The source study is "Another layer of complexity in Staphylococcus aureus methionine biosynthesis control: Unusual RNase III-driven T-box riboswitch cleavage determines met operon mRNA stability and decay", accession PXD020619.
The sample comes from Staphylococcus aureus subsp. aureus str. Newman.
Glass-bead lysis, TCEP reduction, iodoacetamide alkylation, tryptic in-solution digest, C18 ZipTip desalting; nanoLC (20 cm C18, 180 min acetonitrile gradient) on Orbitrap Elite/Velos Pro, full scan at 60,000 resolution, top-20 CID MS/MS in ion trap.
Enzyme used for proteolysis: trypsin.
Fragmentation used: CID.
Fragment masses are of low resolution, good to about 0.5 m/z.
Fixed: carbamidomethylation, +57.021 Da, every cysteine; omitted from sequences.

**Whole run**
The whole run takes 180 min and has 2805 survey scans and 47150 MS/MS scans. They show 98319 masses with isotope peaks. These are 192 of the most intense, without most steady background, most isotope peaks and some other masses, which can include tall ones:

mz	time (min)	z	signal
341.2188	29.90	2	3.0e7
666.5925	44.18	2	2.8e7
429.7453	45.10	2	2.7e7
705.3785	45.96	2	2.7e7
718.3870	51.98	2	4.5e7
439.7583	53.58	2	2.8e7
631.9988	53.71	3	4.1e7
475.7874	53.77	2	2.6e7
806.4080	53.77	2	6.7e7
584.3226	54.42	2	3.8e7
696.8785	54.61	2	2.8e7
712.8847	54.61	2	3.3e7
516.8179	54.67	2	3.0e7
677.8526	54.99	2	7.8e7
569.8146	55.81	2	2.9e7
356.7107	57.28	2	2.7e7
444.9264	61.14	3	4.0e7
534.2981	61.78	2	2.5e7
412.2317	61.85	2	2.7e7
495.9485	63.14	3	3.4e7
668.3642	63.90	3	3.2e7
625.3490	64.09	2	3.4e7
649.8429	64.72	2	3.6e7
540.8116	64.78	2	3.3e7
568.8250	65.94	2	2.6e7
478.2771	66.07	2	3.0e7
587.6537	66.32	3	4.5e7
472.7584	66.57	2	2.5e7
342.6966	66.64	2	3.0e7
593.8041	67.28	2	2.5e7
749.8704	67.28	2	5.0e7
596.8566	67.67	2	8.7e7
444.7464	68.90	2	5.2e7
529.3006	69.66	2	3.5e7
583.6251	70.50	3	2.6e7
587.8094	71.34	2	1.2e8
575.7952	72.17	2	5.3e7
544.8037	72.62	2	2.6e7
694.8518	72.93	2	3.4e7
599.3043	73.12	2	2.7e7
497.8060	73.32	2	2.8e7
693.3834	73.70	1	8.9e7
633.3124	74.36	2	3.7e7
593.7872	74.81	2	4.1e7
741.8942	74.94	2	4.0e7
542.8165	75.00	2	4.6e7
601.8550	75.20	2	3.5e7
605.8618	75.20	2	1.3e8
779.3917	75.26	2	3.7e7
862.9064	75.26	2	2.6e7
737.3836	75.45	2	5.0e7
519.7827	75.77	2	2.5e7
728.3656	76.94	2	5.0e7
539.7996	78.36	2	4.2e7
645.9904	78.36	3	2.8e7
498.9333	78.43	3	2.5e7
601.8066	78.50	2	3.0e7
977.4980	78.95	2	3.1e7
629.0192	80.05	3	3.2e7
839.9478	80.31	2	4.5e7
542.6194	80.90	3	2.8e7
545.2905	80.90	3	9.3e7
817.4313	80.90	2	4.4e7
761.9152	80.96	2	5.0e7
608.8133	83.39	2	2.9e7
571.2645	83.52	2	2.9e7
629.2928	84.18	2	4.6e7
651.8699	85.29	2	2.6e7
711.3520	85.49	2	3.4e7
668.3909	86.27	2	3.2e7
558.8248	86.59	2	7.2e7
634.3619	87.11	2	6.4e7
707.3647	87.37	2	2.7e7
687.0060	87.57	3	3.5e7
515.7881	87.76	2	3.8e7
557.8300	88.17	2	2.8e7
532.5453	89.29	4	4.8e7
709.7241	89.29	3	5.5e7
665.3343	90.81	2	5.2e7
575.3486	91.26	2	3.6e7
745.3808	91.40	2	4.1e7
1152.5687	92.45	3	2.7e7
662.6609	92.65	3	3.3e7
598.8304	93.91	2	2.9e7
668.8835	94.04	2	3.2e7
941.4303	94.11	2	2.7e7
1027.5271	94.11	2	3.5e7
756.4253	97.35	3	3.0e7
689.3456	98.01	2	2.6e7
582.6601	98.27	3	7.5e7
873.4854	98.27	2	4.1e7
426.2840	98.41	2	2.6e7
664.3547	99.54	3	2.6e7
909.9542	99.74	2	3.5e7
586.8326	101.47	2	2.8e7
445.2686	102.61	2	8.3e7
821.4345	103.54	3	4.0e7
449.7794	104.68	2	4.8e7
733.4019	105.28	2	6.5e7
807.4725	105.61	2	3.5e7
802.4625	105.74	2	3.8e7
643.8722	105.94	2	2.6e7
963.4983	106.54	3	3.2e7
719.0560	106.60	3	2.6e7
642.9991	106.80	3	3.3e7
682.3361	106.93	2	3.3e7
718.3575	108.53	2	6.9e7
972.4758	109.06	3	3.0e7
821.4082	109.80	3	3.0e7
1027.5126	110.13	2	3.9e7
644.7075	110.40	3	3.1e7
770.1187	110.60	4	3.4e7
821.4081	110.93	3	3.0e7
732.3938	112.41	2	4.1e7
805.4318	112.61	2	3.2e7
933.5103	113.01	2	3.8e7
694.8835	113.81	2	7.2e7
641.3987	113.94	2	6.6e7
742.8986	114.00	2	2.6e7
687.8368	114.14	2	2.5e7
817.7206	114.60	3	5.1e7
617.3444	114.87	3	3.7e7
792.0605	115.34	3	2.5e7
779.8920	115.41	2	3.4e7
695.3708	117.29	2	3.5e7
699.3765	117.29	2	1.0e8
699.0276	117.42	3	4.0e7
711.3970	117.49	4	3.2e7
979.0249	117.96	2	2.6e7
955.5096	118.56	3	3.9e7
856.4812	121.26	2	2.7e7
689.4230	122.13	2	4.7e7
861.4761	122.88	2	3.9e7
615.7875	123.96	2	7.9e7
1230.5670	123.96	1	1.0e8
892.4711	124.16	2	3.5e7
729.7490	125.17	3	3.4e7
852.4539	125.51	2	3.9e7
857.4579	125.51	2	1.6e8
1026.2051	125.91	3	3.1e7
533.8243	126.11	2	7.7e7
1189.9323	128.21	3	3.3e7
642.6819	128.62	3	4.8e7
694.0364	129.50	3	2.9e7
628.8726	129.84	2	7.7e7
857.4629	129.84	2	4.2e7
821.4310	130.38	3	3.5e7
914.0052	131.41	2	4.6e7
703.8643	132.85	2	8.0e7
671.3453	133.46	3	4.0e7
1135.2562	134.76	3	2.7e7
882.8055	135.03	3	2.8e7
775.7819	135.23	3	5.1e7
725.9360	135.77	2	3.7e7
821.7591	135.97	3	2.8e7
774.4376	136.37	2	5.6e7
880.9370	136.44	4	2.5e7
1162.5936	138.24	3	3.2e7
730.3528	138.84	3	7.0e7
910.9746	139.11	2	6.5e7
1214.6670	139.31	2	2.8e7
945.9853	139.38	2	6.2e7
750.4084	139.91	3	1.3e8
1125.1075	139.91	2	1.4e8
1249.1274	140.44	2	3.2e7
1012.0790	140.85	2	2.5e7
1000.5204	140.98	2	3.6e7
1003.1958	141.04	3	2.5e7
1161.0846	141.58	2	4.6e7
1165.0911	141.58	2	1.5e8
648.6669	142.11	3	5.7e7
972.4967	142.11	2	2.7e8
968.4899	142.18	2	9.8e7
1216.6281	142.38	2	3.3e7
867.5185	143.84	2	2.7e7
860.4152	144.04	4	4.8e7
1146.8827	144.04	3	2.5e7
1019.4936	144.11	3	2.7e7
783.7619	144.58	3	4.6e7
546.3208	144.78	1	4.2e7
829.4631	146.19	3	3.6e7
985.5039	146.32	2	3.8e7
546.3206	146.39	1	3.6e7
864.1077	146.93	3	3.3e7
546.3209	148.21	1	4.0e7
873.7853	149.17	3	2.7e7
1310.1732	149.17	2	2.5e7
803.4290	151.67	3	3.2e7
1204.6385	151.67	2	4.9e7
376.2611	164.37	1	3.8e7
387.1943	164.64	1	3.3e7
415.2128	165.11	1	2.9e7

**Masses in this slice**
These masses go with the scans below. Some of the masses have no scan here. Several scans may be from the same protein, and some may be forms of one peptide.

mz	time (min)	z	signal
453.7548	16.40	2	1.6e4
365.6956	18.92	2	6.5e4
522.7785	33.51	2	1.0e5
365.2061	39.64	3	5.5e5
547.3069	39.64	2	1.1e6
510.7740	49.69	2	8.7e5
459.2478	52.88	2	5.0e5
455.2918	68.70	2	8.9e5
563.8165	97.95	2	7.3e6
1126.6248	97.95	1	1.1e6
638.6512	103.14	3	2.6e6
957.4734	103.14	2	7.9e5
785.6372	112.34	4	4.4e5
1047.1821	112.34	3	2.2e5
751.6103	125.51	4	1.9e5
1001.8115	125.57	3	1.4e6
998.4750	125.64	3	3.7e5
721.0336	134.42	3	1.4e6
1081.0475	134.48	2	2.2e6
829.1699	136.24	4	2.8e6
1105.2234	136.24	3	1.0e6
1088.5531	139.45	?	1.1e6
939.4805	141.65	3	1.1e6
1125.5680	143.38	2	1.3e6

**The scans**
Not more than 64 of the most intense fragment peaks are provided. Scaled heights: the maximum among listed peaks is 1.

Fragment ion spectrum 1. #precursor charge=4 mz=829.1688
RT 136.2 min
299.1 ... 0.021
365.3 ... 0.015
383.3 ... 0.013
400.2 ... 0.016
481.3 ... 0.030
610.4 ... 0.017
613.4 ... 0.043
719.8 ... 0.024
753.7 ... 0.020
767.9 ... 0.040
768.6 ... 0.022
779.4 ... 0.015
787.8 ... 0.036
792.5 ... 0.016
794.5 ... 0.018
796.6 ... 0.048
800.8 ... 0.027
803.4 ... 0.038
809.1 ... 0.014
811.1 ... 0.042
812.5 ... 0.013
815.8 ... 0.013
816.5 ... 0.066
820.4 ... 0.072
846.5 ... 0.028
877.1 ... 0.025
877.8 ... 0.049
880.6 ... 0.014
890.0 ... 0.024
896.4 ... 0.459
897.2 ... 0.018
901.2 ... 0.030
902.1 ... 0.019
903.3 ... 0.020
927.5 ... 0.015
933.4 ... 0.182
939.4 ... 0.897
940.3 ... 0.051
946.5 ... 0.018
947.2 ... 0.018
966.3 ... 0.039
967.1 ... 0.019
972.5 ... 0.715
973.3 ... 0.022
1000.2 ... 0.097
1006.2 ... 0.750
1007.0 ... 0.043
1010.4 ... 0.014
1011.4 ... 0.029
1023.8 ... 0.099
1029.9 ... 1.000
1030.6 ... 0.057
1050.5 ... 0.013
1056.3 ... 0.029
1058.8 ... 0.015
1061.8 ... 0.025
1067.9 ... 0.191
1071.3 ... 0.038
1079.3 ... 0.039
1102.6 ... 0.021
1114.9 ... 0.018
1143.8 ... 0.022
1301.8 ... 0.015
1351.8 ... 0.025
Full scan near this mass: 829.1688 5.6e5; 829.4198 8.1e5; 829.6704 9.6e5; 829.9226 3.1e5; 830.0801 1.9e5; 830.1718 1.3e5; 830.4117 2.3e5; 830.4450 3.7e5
Suggested sequence: LNATVEGTELEHQSLADMIANLDK[Label:13C(6)15N(2)]VPEAMR[Label:13C(6)15N(4)]
Estimated probability: 99%
Source protein: Superoxide dismutase [Mn/Fe] 2 (sodM, P66830)
Peak labels: 481.3 [b5-H2O]; 613.4 [y5]; 811.1 [y14^2]; 846.5 [y15^2]; 933.4 [y25-H2O^3 or b26^3]; 939.4 [y25^3]; 972.5 [y26^3]; 1000.2 [b28^3 or y27-H2O^3]; 1006.2 [y27^3]; 1011.4 [b10-NH3]; 1023.8 [y28-H2O^3 or y28-NH3^3]; 1029.9 [y28^3]; 1067.9 [y29^3]; 1079.3 [y19^2]; 1143.8 [y20^2]

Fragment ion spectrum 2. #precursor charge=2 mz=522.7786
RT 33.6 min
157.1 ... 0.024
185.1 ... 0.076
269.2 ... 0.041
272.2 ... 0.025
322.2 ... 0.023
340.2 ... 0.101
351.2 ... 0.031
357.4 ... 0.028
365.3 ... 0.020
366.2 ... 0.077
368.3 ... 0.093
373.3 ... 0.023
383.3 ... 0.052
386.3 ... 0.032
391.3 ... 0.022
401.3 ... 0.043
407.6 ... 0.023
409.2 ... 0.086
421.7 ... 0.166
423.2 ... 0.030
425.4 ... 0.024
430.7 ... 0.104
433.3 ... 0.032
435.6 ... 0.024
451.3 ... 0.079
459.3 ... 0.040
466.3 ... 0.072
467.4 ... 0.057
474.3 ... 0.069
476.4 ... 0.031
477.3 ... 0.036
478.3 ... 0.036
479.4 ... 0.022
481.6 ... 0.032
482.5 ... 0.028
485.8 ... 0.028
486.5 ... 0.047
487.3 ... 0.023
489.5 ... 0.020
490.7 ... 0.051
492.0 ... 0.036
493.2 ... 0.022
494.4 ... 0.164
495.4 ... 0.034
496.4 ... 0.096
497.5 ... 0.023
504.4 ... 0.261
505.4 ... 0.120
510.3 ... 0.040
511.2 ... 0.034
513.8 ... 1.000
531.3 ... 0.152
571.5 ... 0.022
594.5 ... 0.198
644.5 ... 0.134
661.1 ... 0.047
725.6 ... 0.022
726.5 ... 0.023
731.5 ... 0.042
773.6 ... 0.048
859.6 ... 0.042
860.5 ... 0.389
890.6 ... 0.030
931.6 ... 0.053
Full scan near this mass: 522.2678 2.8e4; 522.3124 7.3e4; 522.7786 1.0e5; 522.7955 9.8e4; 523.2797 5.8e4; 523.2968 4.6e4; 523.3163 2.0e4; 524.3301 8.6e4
Suggested sequence: LASELGTAM[Oxidation]K[Label:13C(6)15N(2)]
Estimated probability: 99%
Source protein: Pyridoxal 5'-phosphate synthase subunit PdxS (pdxS, A6QEH1)
Peak labels: 185.1 [b2]; 272.2 [b3]; 383.3 [b4-H2O]; 401.3 [b4]; 421.7 [y8-H2O^2]; 430.7 [y8^2]; 474.3 [y4]; 496.4 [b5-H2O]; 497.5 [b5-H2O isotope]; 513.8 [parent-H2O^2]; 531.3 [y5]; 571.5 [b6]; 644.5 [y6]; 860.5 [y8]; 890.6 [b9]; 931.6 [y9]

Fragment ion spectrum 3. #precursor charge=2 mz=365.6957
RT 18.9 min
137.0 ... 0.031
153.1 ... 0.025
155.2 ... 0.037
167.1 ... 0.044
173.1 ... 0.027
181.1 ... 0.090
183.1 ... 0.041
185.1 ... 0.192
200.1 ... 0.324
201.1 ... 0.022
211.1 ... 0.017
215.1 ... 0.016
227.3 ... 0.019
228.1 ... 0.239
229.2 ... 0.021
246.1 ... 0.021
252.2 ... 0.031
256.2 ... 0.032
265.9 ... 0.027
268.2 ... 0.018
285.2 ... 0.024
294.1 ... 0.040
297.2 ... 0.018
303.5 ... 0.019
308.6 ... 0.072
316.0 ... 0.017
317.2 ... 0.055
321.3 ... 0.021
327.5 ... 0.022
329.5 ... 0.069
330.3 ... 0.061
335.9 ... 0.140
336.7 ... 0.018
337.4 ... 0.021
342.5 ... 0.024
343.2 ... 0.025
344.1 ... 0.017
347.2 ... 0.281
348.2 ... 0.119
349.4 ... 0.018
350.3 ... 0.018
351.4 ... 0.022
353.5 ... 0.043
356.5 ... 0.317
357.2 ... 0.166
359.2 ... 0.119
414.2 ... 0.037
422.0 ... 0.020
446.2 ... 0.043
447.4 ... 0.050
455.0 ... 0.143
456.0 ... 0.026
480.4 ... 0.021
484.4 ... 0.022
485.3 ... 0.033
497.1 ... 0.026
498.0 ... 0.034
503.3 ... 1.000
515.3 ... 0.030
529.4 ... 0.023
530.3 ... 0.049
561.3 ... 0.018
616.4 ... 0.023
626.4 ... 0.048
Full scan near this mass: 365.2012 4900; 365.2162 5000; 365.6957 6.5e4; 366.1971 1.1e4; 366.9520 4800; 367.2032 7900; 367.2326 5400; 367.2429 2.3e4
Suggested sequence: NLGEAAR
Estimated probability: 98%
Source protein: Pyridoxal 5'-phosphate synthase subunit PdxS (pdxS, A6QEH1)
Peak labels: 200.1 [a2]; 228.1 [b2]; 246.1 [y2]; 285.2 [b3]; 317.2 [y3]; 356.5 [parent-H2O^2]; 414.2 [b4]; 446.2 [y4]; 503.3 [y5]; 616.4 [y6]

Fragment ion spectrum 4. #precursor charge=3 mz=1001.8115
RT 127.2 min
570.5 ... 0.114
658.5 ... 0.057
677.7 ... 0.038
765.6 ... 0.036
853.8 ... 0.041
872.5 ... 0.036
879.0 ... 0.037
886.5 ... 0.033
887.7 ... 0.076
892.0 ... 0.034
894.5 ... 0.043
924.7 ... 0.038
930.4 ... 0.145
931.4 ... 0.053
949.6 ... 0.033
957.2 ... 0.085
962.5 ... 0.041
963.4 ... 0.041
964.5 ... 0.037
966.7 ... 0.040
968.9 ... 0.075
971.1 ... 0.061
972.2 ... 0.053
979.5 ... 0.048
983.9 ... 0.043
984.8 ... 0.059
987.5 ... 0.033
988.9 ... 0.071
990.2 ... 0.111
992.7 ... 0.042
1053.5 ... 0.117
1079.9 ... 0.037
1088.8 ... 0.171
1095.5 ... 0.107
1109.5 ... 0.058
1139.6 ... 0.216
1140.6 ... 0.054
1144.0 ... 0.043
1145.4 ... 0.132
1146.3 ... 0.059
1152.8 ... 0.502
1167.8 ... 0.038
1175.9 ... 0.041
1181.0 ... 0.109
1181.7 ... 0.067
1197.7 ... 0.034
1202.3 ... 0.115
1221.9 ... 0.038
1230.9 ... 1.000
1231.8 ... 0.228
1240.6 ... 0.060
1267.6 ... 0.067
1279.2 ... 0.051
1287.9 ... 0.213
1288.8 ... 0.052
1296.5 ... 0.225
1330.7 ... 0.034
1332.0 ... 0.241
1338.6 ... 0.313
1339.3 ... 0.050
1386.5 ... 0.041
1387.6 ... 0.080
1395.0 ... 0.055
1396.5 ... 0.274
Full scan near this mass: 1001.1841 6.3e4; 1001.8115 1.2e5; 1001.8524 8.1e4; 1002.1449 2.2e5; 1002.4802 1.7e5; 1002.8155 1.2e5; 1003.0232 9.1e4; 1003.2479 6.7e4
Suggested sequence: VLEAMGVDYIDESEVLTPADEEYHLR[Label:13C(6)15N(4)]
Estimated probability: 90%
Source protein: Pyridoxal 5'-phosphate synthase subunit PdxS (pdxS, A6QEH1)
Peak labels: 570.5 [y9^2]; 957.2 [y16^2]; 1095.5 [y18^2]; 1139.6 [y9]; 1140.6 [y9 isotope]; 1152.8 [y19^2]; 1202.3 [y20^2]; 1230.9 [y21^2]; 1240.6 [y10]; 1296.5 [y22^2]; 1332.0 [y23^2]; 1396.5 [y24^2]

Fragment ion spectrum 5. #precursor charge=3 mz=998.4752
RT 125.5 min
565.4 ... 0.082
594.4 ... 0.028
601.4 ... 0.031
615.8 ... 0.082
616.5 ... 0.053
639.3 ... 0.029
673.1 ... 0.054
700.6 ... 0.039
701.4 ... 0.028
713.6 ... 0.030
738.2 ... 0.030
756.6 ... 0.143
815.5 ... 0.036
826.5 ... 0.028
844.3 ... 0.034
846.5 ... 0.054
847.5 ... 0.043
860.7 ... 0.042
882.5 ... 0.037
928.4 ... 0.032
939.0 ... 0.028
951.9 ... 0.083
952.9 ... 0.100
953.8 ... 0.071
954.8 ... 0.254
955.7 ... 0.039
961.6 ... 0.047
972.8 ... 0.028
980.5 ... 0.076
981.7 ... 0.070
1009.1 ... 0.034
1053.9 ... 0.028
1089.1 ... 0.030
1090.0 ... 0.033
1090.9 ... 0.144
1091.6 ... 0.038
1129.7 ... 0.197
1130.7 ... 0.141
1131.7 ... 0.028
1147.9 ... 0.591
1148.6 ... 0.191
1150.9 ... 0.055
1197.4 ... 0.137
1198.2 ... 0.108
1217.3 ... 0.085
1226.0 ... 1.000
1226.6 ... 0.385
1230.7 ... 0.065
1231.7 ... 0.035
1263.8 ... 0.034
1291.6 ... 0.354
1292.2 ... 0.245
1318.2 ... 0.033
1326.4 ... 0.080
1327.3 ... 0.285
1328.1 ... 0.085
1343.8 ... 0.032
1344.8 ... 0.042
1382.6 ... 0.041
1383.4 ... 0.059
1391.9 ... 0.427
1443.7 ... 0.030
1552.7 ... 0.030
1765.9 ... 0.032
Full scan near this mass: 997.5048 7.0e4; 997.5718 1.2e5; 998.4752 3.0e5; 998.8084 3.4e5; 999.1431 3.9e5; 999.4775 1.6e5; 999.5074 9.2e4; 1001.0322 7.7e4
Compared with scan 4, this peptide measures about 10.01 Da lighter. Moved by the same mass, divided by the ion's charge: scan 4's y9 to 1129.7, y9^2 to 565.4, y10 to 1230.7, y16^2 to 951.9, y18^2 to 1090.0.
Suggested sequence: VLEAMGVDYIDESEVLTPADEEYHLR
Estimated probability: 90%
Source protein: Pyridoxal 5'-phosphate synthase subunit PdxS (pdxS, A6QEH1)
Peak labels: 565.4 [y9^2]; 601.4 [b6]; 615.8 [y10^2]; 815.5 [b8]; 846.5 [y6]; 882.5 [b16^2]; 951.9 [y16^2]; 961.6 [y7]; 1090.0 [y18^2]; 1091.6 [b10]; 1129.7 [y9]; 1130.7 [y9 isotope]; 1147.9 [y19^2]; 1197.4 [y20^2]; 1226.0 [y21^2]; 1230.7 [y10]; 1231.7 [y10 isotope]; 1291.6 [y22^2]; 1326.4 [y23^2]; 1343.8 [y11]

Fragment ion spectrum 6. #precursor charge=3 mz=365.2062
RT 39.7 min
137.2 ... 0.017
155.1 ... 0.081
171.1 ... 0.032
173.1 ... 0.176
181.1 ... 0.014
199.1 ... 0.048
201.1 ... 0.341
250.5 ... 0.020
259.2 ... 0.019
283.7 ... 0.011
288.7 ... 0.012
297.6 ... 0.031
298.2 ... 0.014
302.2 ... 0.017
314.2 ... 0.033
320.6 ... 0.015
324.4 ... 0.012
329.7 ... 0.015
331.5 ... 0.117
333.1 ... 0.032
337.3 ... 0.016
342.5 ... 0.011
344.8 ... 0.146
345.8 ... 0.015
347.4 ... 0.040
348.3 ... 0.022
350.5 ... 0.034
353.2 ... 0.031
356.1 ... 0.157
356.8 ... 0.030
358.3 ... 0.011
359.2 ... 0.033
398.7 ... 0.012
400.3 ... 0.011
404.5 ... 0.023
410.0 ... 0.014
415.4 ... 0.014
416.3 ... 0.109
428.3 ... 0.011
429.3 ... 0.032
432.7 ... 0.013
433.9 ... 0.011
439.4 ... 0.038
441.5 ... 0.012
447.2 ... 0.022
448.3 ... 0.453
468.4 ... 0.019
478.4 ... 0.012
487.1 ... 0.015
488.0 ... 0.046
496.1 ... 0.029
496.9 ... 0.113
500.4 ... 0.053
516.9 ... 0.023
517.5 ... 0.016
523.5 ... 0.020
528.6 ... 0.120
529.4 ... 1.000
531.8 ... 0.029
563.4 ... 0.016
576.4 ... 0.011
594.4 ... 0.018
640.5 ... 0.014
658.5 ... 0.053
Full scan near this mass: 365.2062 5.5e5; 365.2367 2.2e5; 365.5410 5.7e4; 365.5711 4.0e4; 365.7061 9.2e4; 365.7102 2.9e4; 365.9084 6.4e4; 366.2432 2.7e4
Suggested sequence: R[Label:13C(6)15N(4)]IGEGAAMLR[Label:13C(6)15N(4)]
Estimated probability: 95%
Source protein: Pyridoxal 5'-phosphate synthase subunit PdxS (pdxS, A6QEH1)
Peak labels: 297.6 [b6^2]; 333.1 [b7^2]; 429.3 [y3]; 448.3 [b4-H2O]; 500.4 [y4]

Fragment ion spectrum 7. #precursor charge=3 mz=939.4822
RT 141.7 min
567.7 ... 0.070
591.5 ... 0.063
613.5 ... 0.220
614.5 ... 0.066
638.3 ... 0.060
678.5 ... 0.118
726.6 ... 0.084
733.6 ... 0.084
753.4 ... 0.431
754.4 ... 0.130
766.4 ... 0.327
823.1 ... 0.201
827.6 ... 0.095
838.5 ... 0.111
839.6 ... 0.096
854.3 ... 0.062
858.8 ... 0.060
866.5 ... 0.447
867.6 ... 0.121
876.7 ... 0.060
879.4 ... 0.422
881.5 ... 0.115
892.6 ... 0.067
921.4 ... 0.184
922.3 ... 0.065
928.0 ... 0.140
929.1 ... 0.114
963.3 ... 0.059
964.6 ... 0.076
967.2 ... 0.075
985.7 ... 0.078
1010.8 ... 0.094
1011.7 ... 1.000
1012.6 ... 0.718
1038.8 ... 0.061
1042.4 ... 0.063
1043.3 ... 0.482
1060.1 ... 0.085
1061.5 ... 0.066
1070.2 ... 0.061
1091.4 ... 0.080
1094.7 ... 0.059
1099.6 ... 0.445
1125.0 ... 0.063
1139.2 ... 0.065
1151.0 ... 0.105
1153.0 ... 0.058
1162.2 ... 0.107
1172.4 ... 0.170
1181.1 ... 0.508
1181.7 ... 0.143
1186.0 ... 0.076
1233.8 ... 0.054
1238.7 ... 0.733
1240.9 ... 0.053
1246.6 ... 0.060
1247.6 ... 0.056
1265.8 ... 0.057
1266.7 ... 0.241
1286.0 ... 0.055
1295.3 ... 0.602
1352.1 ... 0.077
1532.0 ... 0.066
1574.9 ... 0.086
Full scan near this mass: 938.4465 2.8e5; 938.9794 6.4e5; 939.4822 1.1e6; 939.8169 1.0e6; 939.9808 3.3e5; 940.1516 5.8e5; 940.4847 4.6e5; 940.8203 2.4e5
Suggested sequence: LNLDYLDLVLIHQPYNDVYGSWR[Label:13C(6)15N(4)]
Estimated probability: 50%
Runners-up: LNLDYIDLVLIHQPYNDVYGSWR[Label:13C(6)15N(4)] (prob. 50%)
The I/L forms fit the peaks equally well.
Source protein: Aldo/keto reductase family protein (NWMN_2104, A0A0H3KEC0)
Peak labels (first sequence): 678.5 [y5]; 733.6 [y18^3]; 766.4 [y12^2]; 823.1 [y13^2]; 879.4 [y14^2]; 892.6 [y7]; 963.3 [b16^2]; 985.7 [y16^2]; 1011.7 [b17-H2O^2]; 1043.3 [y17^2]; 1070.2 [b18^2]; 1099.6 [y18^2]; 1181.1 [y19^2]; 1238.7 [y20^2]; 1266.7 [y10]; 1286.0 [b11]; 1295.3 [y21^2]

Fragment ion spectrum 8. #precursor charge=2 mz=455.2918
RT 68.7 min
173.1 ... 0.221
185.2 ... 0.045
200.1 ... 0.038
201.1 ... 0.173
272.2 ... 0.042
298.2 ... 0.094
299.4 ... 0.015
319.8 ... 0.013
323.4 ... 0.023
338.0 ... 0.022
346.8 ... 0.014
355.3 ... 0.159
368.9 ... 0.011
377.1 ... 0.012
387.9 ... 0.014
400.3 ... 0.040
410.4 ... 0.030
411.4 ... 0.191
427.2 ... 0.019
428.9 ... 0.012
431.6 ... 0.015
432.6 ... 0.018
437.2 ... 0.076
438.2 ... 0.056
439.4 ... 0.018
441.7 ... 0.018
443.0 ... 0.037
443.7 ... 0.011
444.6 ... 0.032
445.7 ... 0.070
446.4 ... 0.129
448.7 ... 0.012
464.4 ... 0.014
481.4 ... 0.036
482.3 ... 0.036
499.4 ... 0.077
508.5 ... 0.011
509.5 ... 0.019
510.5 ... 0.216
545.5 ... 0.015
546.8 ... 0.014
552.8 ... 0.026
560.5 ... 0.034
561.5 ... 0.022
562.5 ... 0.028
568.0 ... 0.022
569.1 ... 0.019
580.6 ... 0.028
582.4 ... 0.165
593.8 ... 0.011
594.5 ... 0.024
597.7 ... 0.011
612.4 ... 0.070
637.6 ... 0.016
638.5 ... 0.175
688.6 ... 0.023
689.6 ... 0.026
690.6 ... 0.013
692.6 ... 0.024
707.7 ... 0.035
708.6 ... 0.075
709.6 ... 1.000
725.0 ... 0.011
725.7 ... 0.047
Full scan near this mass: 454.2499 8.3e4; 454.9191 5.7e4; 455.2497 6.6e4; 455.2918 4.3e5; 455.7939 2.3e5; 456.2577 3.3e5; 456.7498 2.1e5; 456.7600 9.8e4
Suggested sequence: SIAQVILR[Label:13C(6)15N(4)]
Estimated probability: 99%
Source protein: Aldo/keto reductase family protein (NWMN_2104, A0A0H3KEC0)
Peak labels: 173.1 [a2]; 185.2 [y1]; 201.1 [b2]; 272.2 [b3]; 298.2 [y2]; 355.3 [y6^2]; 400.3 [b4]; 411.4 [y3]; 446.4 [parent-H2O^2]; 481.4 [b5-H2O]; 499.4 [b5]; 510.5 [y4]; 594.5 [b6-H2O]; 612.4 [b6]; 638.5 [y5]; 692.6 [y6-NH3]; 709.6 [y6]; 725.7 [b7]

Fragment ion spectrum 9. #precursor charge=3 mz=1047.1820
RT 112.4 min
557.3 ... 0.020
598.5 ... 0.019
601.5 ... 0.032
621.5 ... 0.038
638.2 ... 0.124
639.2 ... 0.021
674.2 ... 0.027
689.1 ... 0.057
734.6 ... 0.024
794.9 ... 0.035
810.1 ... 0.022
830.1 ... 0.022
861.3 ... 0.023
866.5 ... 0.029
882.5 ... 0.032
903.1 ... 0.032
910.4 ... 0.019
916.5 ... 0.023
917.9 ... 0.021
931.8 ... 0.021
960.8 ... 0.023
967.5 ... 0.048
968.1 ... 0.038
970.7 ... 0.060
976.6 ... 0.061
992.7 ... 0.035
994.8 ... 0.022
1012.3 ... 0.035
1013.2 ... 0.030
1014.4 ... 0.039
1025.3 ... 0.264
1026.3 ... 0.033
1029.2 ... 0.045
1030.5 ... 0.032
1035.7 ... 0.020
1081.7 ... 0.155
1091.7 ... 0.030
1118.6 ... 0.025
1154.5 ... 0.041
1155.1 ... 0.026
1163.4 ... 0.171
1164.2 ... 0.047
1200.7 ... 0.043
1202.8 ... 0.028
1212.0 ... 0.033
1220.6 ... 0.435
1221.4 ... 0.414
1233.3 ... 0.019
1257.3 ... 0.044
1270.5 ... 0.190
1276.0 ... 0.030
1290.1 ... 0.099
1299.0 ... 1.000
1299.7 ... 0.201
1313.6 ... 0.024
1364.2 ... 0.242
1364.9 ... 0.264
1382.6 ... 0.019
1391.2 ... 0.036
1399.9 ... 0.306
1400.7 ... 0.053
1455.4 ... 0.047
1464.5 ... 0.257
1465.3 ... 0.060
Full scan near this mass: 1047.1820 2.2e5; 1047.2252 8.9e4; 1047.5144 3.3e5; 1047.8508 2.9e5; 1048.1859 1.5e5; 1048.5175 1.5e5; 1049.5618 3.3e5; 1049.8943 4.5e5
Relative to scan 4, this peptide measures about 136.11 Da heavier. Shifted by that mass, divided by the ion's charge: scan 4's y9^2 to 638.2 (y10^2 here), y16^2 to 1025.3 (y17^2 here), y18^2 to 1163.4 (y19^2 here), y19^2 to 1220.6 (y20^2 here), y20^2 to 1270.5 (y21^2 here).
Suggested sequence: VLEAMGVDYIDESEVLTPADEEYHLR[Label:13C(6)15N(4)]K[Label:13C(6)15N(2)]
Estimated probability: 99%
Source protein: Pyridoxal 5'-phosphate synthase subunit PdxS (pdxS, A6QEH1)
Peak labels: 601.5 [b6]; 638.2 [y10^2]; 734.6 [y5]; 794.9 [y13^2]; 882.5 [b16^2]; 903.1 [y15^2]; 967.5 [y16^2]; 992.7 [y7]; 1025.3 [y17^2]; 1081.7 [y18^2]; 1091.7 [b10]; 1163.4 [y19^2]; 1220.6 [y20^2]; 1270.5 [y21^2]; 1290.1 [y22-H2O^2 or y22-NH3^2]; 1299.0 [y22^2]; 1364.2 [y23^2]; 1399.9 [y24^2]; 1464.5 [y25^2]

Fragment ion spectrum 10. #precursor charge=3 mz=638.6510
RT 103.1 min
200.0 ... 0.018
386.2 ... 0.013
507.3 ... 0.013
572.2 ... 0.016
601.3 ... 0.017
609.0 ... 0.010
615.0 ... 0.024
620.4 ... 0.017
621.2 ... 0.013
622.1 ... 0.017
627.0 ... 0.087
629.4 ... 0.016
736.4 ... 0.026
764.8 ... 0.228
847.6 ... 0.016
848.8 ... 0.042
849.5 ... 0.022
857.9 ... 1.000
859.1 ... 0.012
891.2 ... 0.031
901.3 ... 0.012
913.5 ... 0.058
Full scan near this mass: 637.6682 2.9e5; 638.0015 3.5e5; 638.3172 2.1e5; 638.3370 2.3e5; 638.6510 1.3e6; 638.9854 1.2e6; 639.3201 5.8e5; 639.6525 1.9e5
Suggested sequence: AQWGTLDEFK[Label:13C(6)15N(2)]NEFANK[Label:13C(6)15N(2)]
Estimated probability: 90%
Source protein: Superoxide dismutase [Mn/Fe] 2 (sodM, P66830)
Peak labels: 615.0 [y15^3]; 736.4 [y12^2]; 764.8 [y13^2]; 848.8 [y14-H2O^2]; 857.9 [y14^2]; 901.3 [b8]

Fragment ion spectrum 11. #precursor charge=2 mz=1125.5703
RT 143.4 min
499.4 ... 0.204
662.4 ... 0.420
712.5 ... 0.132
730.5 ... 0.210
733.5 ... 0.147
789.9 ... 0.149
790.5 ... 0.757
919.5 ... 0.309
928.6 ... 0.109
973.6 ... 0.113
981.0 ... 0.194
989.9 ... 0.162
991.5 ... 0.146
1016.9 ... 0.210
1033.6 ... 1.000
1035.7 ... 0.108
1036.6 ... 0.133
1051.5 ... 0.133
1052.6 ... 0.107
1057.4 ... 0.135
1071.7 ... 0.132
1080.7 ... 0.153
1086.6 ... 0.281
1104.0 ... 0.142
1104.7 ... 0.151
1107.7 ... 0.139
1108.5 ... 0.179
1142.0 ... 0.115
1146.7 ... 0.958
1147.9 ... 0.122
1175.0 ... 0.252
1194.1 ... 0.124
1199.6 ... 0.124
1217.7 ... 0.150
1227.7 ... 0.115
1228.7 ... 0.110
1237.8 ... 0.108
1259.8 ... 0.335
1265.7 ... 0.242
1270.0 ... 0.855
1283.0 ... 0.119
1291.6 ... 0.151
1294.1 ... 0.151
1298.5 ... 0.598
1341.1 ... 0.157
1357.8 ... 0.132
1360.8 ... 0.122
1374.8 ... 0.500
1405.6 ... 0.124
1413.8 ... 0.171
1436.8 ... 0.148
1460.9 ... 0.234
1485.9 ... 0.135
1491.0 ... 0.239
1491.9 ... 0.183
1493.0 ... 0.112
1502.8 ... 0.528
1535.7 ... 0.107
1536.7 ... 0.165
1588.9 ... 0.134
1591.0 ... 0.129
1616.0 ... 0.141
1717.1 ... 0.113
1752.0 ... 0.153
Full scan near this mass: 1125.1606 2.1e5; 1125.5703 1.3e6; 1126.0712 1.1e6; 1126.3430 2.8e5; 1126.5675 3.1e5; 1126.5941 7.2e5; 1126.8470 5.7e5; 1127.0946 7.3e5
Suggested sequence: SLAFDTIQDILNEGAYSNLR[Label:13C(6)15N(4)]
Estimated probability: 99%
Source protein: Methionyl-tRNA formyltransferase (fmt, A0A380DYN4)
Peak labels: 499.4 [y4]; 662.4 [y5]; 730.5 [b7-H2O]; 733.5 [y6]; 790.5 [y7]; 919.5 [y8]; 991.5 [b9]; 1033.6 [y9]; 1086.6 [b10-H2O]; 1104.7 [b10]; 1146.7 [y10]; 1199.6 [b11-H2O]; 1217.7 [b11]; 1259.8 [y11]; 1357.8 [y12-NH3]; 1374.8 [y12]; 1460.9 [b13]; 1502.8 [y13]; 1588.9 [b15]; 1616.0 [y14]; 1752.0 [b16]

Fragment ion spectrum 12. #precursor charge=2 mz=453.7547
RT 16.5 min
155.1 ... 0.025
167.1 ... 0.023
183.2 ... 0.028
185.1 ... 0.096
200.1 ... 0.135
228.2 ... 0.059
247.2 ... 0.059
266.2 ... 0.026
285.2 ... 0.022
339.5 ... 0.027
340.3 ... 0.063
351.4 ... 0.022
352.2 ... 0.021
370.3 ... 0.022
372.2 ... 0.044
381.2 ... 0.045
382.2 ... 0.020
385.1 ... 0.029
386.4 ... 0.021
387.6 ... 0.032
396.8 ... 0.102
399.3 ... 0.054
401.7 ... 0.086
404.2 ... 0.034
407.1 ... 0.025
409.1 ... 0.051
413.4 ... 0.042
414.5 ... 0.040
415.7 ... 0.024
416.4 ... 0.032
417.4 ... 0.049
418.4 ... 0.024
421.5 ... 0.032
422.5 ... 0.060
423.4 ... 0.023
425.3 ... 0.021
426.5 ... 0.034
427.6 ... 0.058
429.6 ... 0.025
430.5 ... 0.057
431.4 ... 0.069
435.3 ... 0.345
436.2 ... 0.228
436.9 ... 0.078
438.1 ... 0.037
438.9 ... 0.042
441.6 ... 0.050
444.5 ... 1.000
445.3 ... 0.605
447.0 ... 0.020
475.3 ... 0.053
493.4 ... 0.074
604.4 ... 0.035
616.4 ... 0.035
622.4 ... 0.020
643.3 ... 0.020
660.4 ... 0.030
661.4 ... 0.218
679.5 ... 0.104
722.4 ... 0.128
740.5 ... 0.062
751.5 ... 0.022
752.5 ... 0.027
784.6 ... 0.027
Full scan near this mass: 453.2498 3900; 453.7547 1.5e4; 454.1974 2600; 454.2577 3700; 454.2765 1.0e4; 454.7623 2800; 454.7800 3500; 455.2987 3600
Against scan 3, the neutral mass is about 176.12 Da heavier. Recurring here: that scan's b2 and b3. Shifted by that mass: that scan's y2 to 422.5 (y3 here), y3 to 493.4 (y4 here), y4 to 622.4 (y5 here), y5 to 679.5 (y6 here).
Suggested sequence: NLGEAAR[Label:13C(6)15N(4)]R[Label:13C(6)15N(4)]
Estimated probability: 99%
Source protein: Pyridoxal 5'-phosphate synthase subunit PdxS (pdxS, A6QEH1)
Peak labels: 167.1 [y1-H2O]; 185.1 [y1]; 200.1 [a2]; 228.2 [b2]; 285.2 [b3]; 351.4 [y2]; 396.8 [y7^2]; 422.5 [y3]; 423.4 [y3 isotope]; 444.5 [parent-H2O^2]; 493.4 [y4]; 604.4 [y5-H2O]; 622.4 [y5]; 661.4 [y6-H2O]; 679.5 [y6]; 722.4 [b7]

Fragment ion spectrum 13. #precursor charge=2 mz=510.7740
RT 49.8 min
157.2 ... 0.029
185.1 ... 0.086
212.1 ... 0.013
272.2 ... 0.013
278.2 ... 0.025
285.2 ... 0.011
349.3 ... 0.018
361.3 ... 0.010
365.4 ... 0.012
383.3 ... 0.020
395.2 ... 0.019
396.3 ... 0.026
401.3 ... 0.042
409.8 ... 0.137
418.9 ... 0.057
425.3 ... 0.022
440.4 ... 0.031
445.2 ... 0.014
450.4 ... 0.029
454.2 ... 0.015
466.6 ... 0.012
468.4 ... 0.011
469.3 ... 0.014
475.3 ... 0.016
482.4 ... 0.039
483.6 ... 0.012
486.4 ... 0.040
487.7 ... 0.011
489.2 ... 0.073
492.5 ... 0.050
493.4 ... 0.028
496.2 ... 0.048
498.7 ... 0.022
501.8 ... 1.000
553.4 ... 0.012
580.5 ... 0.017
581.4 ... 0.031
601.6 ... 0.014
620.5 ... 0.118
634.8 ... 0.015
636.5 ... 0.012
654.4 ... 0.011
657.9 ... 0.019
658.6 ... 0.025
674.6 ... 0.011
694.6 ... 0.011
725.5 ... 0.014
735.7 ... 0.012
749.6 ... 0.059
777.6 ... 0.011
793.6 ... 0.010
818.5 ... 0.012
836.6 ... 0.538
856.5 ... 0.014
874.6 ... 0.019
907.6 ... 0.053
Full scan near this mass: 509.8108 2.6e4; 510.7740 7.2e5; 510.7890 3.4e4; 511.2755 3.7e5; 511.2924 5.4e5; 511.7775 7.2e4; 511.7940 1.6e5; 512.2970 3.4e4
Compared with scan 2, this peptide measures about 24.01 Da lighter. The peaks in common include that scan's b2 and b4. Shifted by that mass, divided by the ion's charge: that scan's y4 to 450.4, y6 to 620.5, y8 to 836.6, y8^2 to 418.9, y9 to 907.6.
Suggested sequence: LASELGTAMK
Estimated probability: 99%
Source protein: Pyridoxal 5'-phosphate synthase subunit PdxS (pdxS, A6QEH1)
Peak labels: 157.2 [a2]; 185.1 [b2]; 278.2 [y2]; 383.3 [b4-H2O]; 401.3 [b4]; 409.8 [y8-H2O^2]; 418.9 [y8^2]; 450.4 [y4]; 486.4 [a5]; 489.2 [y5-H2O]; 501.8 [parent-H2O^2]; 620.5 [y6]; 749.6 [y7]; 836.6 [y8]; 907.6 [y9]

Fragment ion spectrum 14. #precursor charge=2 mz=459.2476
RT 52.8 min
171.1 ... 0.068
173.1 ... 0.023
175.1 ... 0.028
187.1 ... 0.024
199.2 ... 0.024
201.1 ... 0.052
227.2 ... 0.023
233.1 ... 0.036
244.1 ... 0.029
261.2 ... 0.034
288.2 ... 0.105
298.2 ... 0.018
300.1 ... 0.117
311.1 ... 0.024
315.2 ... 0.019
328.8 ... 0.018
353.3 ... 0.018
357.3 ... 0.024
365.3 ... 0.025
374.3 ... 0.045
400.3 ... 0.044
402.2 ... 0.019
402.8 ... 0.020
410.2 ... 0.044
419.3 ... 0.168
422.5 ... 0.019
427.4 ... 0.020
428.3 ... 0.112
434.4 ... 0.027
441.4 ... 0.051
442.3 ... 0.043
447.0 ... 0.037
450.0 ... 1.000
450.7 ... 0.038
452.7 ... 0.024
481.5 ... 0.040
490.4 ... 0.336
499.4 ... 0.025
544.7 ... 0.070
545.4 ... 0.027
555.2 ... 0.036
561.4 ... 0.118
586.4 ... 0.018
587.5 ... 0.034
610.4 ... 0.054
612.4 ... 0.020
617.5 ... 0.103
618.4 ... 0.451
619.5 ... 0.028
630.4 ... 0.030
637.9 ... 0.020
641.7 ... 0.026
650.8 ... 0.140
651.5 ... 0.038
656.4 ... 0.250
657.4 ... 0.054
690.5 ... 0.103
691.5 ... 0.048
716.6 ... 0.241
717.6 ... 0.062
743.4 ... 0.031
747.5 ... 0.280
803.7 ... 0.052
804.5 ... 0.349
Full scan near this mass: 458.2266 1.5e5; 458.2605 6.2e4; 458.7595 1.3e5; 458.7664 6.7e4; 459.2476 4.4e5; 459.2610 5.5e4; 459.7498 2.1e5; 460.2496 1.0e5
Suggested sequence: IGEGAAMLR
Estimated probability: 99%
Source protein: Pyridoxal 5'-phosphate synthase subunit PdxS (pdxS, A6QEH1)
Peak labels: 171.1 [b2]; 175.1 [y1]; 288.2 [y2]; 300.1 [b3]; 357.3 [b4]; 374.3 [y7^2]; 400.3 [a5]; 410.2 [b5-H2O]; 419.3 [y3]; 428.3 [b5]; 450.0 [parent-H2O^2]; 490.4 [y4]; 499.4 [b6]; 561.4 [y5]; 612.4 [b7-H2O]; 618.4 [y6]; 619.5 [y6 isotope]; 630.4 [b7]; 743.4 [b8]; 747.5 [y7]; 804.5 [y8]

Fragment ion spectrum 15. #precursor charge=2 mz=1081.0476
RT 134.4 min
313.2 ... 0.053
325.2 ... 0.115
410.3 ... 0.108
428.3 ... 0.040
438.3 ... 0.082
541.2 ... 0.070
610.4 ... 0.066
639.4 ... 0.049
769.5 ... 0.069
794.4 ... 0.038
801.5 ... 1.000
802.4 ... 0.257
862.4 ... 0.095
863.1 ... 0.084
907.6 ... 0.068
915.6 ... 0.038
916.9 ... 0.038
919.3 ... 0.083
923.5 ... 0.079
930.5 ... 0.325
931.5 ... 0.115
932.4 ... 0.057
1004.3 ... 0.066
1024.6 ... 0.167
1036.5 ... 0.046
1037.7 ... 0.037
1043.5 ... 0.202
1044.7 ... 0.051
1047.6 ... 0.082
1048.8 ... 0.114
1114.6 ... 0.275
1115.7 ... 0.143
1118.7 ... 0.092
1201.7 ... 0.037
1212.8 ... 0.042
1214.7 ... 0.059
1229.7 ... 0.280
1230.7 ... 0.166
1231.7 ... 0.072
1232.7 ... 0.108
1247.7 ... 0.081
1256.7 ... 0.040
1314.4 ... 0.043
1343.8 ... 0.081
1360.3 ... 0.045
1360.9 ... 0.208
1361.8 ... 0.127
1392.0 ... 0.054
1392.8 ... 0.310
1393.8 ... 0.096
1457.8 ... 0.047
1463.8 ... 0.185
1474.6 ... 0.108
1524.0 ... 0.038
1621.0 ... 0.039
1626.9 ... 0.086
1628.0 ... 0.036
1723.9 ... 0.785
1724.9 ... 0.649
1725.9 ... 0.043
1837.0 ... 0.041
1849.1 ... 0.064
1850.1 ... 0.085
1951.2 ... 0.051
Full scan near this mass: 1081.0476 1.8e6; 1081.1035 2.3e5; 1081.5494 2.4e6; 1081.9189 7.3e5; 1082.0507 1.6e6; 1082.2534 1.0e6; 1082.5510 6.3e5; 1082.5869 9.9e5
Suggested sequence: LPNLPYAYDALEPYIDQR[Label:13C(6)15N(4)]
Estimated probability: 99%
Source protein: Superoxide dismutase [Mn/Fe] 2 (sodM, P66830)
Peak labels: 313.2 [y2]; 325.2 [b3]; 410.3 [a4 or y3-H2O]; 428.3 [y3]; 438.3 [b4]; 541.2 [y4]; 769.5 [b7]; 801.5 [y6]; 802.4 [y6 isotope]; 862.4 [y14^2]; 915.6 [b8-NH3]; 919.3 [y15^2]; 930.5 [y7]; 931.5 [y7 isotope]; 1024.6 [y17^2]; 1043.5 [y8]; 1044.7 [y8 isotope]; 1047.6 [b9]; 1114.6 [y9]; 1115.7 [y9 isotope]; 1118.7 [b10]; 1212.8 [y10-NH3]; 1214.7 [b11-NH3]; 1229.7 [y10]; 1230.7 [y10 isotope]; 1343.8 [b12-NH3]; 1360.9 [b12]; 1361.8 [b12 isotope]; 1392.8 [y11]; 1393.8 [y11 isotope]; 1457.8 [b13]; 1463.8 [y12]; 1621.0 [b14]; 1626.9 [y13]; 1628.0 [y13 isotope]; 1723.9 [y14]; 1724.9 [y14 isotope]; 1837.0 [y15]; 1849.1 [b16]; 1850.1 [b16 isotope]; 1951.2 [y16]

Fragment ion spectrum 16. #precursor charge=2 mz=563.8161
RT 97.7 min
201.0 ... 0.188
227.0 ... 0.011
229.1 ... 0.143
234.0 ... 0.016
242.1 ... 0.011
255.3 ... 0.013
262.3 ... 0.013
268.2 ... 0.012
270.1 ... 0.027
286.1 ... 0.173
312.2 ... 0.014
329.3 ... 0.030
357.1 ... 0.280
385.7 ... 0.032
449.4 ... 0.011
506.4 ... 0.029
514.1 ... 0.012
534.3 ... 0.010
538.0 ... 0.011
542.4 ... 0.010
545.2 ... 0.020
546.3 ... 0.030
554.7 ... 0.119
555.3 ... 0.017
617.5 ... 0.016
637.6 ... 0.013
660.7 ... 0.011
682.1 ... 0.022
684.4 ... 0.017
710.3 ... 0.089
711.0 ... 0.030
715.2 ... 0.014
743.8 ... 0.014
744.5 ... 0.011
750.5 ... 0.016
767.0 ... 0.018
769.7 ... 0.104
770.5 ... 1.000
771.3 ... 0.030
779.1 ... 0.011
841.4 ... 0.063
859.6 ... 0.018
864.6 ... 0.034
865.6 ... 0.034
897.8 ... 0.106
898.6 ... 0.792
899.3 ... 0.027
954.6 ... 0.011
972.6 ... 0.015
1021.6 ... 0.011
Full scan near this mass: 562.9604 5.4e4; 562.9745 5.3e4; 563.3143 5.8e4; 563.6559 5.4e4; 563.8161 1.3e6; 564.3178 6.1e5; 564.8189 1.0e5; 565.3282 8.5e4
Suggested sequence: DIGAPYEILK[Label:13C(6)15N(2)]
Estimated probability: 99%
Source protein: Pyridoxal 5'-phosphate synthase subunit PdxS (pdxS, A6QEH1)
Peak labels: 201.0 [a2]; 229.1 [b2]; 286.1 [b3]; 329.3 [a4]; 357.1 [b4]; 385.7 [y6^2]; 506.4 [y9^2]; 554.7 [parent-H2O^2]; 770.5 [y6]; 898.6 [y8]

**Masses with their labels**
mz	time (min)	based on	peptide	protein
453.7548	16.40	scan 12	NLGEAAR[Label:13C(6)15N(4)]R[Label:13C(6)15N(4)]	pdxS
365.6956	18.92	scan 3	NLGEAAR	pdxS
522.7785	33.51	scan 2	LASELGTAM[Oxidation]K[Label:13C(6)15N(2)]	pdxS
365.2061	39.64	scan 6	R[Label:13C(6)15N(4)]IGEGAAMLR[Label:13C(6)15N(4)]	pdxS
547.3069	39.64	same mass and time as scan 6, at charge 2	R[Label:13C(6)15N(4)]IGEGAAMLR[Label:13C(6)15N(4)]	pdxS
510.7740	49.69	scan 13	LASELGTAMK	pdxS
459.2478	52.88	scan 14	IGEGAAMLR	pdxS
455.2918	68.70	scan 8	SIAQVILR[Label:13C(6)15N(4)]	Aldo/keto reductase family protein (A0A0H3KEC0)
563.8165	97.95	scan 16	DIGAPYEILK[Label:13C(6)15N(2)]	pdxS
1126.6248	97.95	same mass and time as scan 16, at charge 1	DIGAPYEILK[Label:13C(6)15N(2)]	pdxS
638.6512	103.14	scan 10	AQWGTLDEFK[Label:13C(6)15N(2)]NEFANK[Label:13C(6)15N(2)]	sodM
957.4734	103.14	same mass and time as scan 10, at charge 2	AQWGTLDEFK[Label:13C(6)15N(2)]NEFANK[Label:13C(6)15N(2)]	sodM
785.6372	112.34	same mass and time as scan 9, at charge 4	VLEAMGVDYIDESEVLTPADEEYHLR[Label:13C(6)15N(4)]K[Label:13C(6)15N(2)]	pdxS
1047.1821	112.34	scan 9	VLEAMGVDYIDESEVLTPADEEYHLR[Label:13C(6)15N(4)]K[Label:13C(6)15N(2)]	pdxS
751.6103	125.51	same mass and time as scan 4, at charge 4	VLEAMGVDYIDESEVLTPADEEYHLR[Label:13C(6)15N(4)]	pdxS
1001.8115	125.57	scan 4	VLEAMGVDYIDESEVLTPADEEYHLR[Label:13C(6)15N(4)]	pdxS
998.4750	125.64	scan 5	VLEAMGVDYIDESEVLTPADEEYHLR	pdxS
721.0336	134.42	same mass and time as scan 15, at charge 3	LPNLPYAYDALEPYIDQR[Label:13C(6)15N(4)]	sodM
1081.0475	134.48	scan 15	LPNLPYAYDALEPYIDQR[Label:13C(6)15N(4)]	sodM
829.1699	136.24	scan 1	LNATVEGTELEHQSLADMIANLDK[Label:13C(6)15N(2)]VPEAMR[Label:13C(6)15N(4)]	sodM
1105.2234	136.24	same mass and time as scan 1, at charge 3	LNATVEGTELEHQSLADMIANLDK[Label:13C(6)15N(2)]VPEAMR[Label:13C(6)15N(4)]	sodM
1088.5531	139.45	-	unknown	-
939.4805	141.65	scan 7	LNLDYLDLVLIHQPYNDVYGSWR[Label:13C(6)15N(4)] (I or L uncertain)	Aldo/keto reductase family protein (A0A0H3KEC0)
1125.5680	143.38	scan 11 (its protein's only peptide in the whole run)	SLAFDTIQDILNEGAYSNLR[Label:13C(6)15N(4)]	fmt (rests on one peptide)

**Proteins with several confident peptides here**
- Scans 1, 10 and 15: 3 peptides of Superoxide dismutase [Mn/Fe] 2 (sodM, P66830). These scans cover residues 5-22, 39-68 and 104-119 of its 199 residues.
- Scans 2, 3, 4, 5, 6, 9, 12, 13, 14 and 16: 8 peptides of Pyridoxal 5'-phosphate synthase subunit PdxS (pdxS, A6QEH1). These scans cover residues 93-119, 132-148, 189-198 and 268-277 of its 295 residues.
- Scans 7 and 8: 2 peptides of Aldo/keto reductase family protein (NWMN_2104, A0A0H3KEC0). These scans cover residues 95-117 and 208-215 of its 282 residues.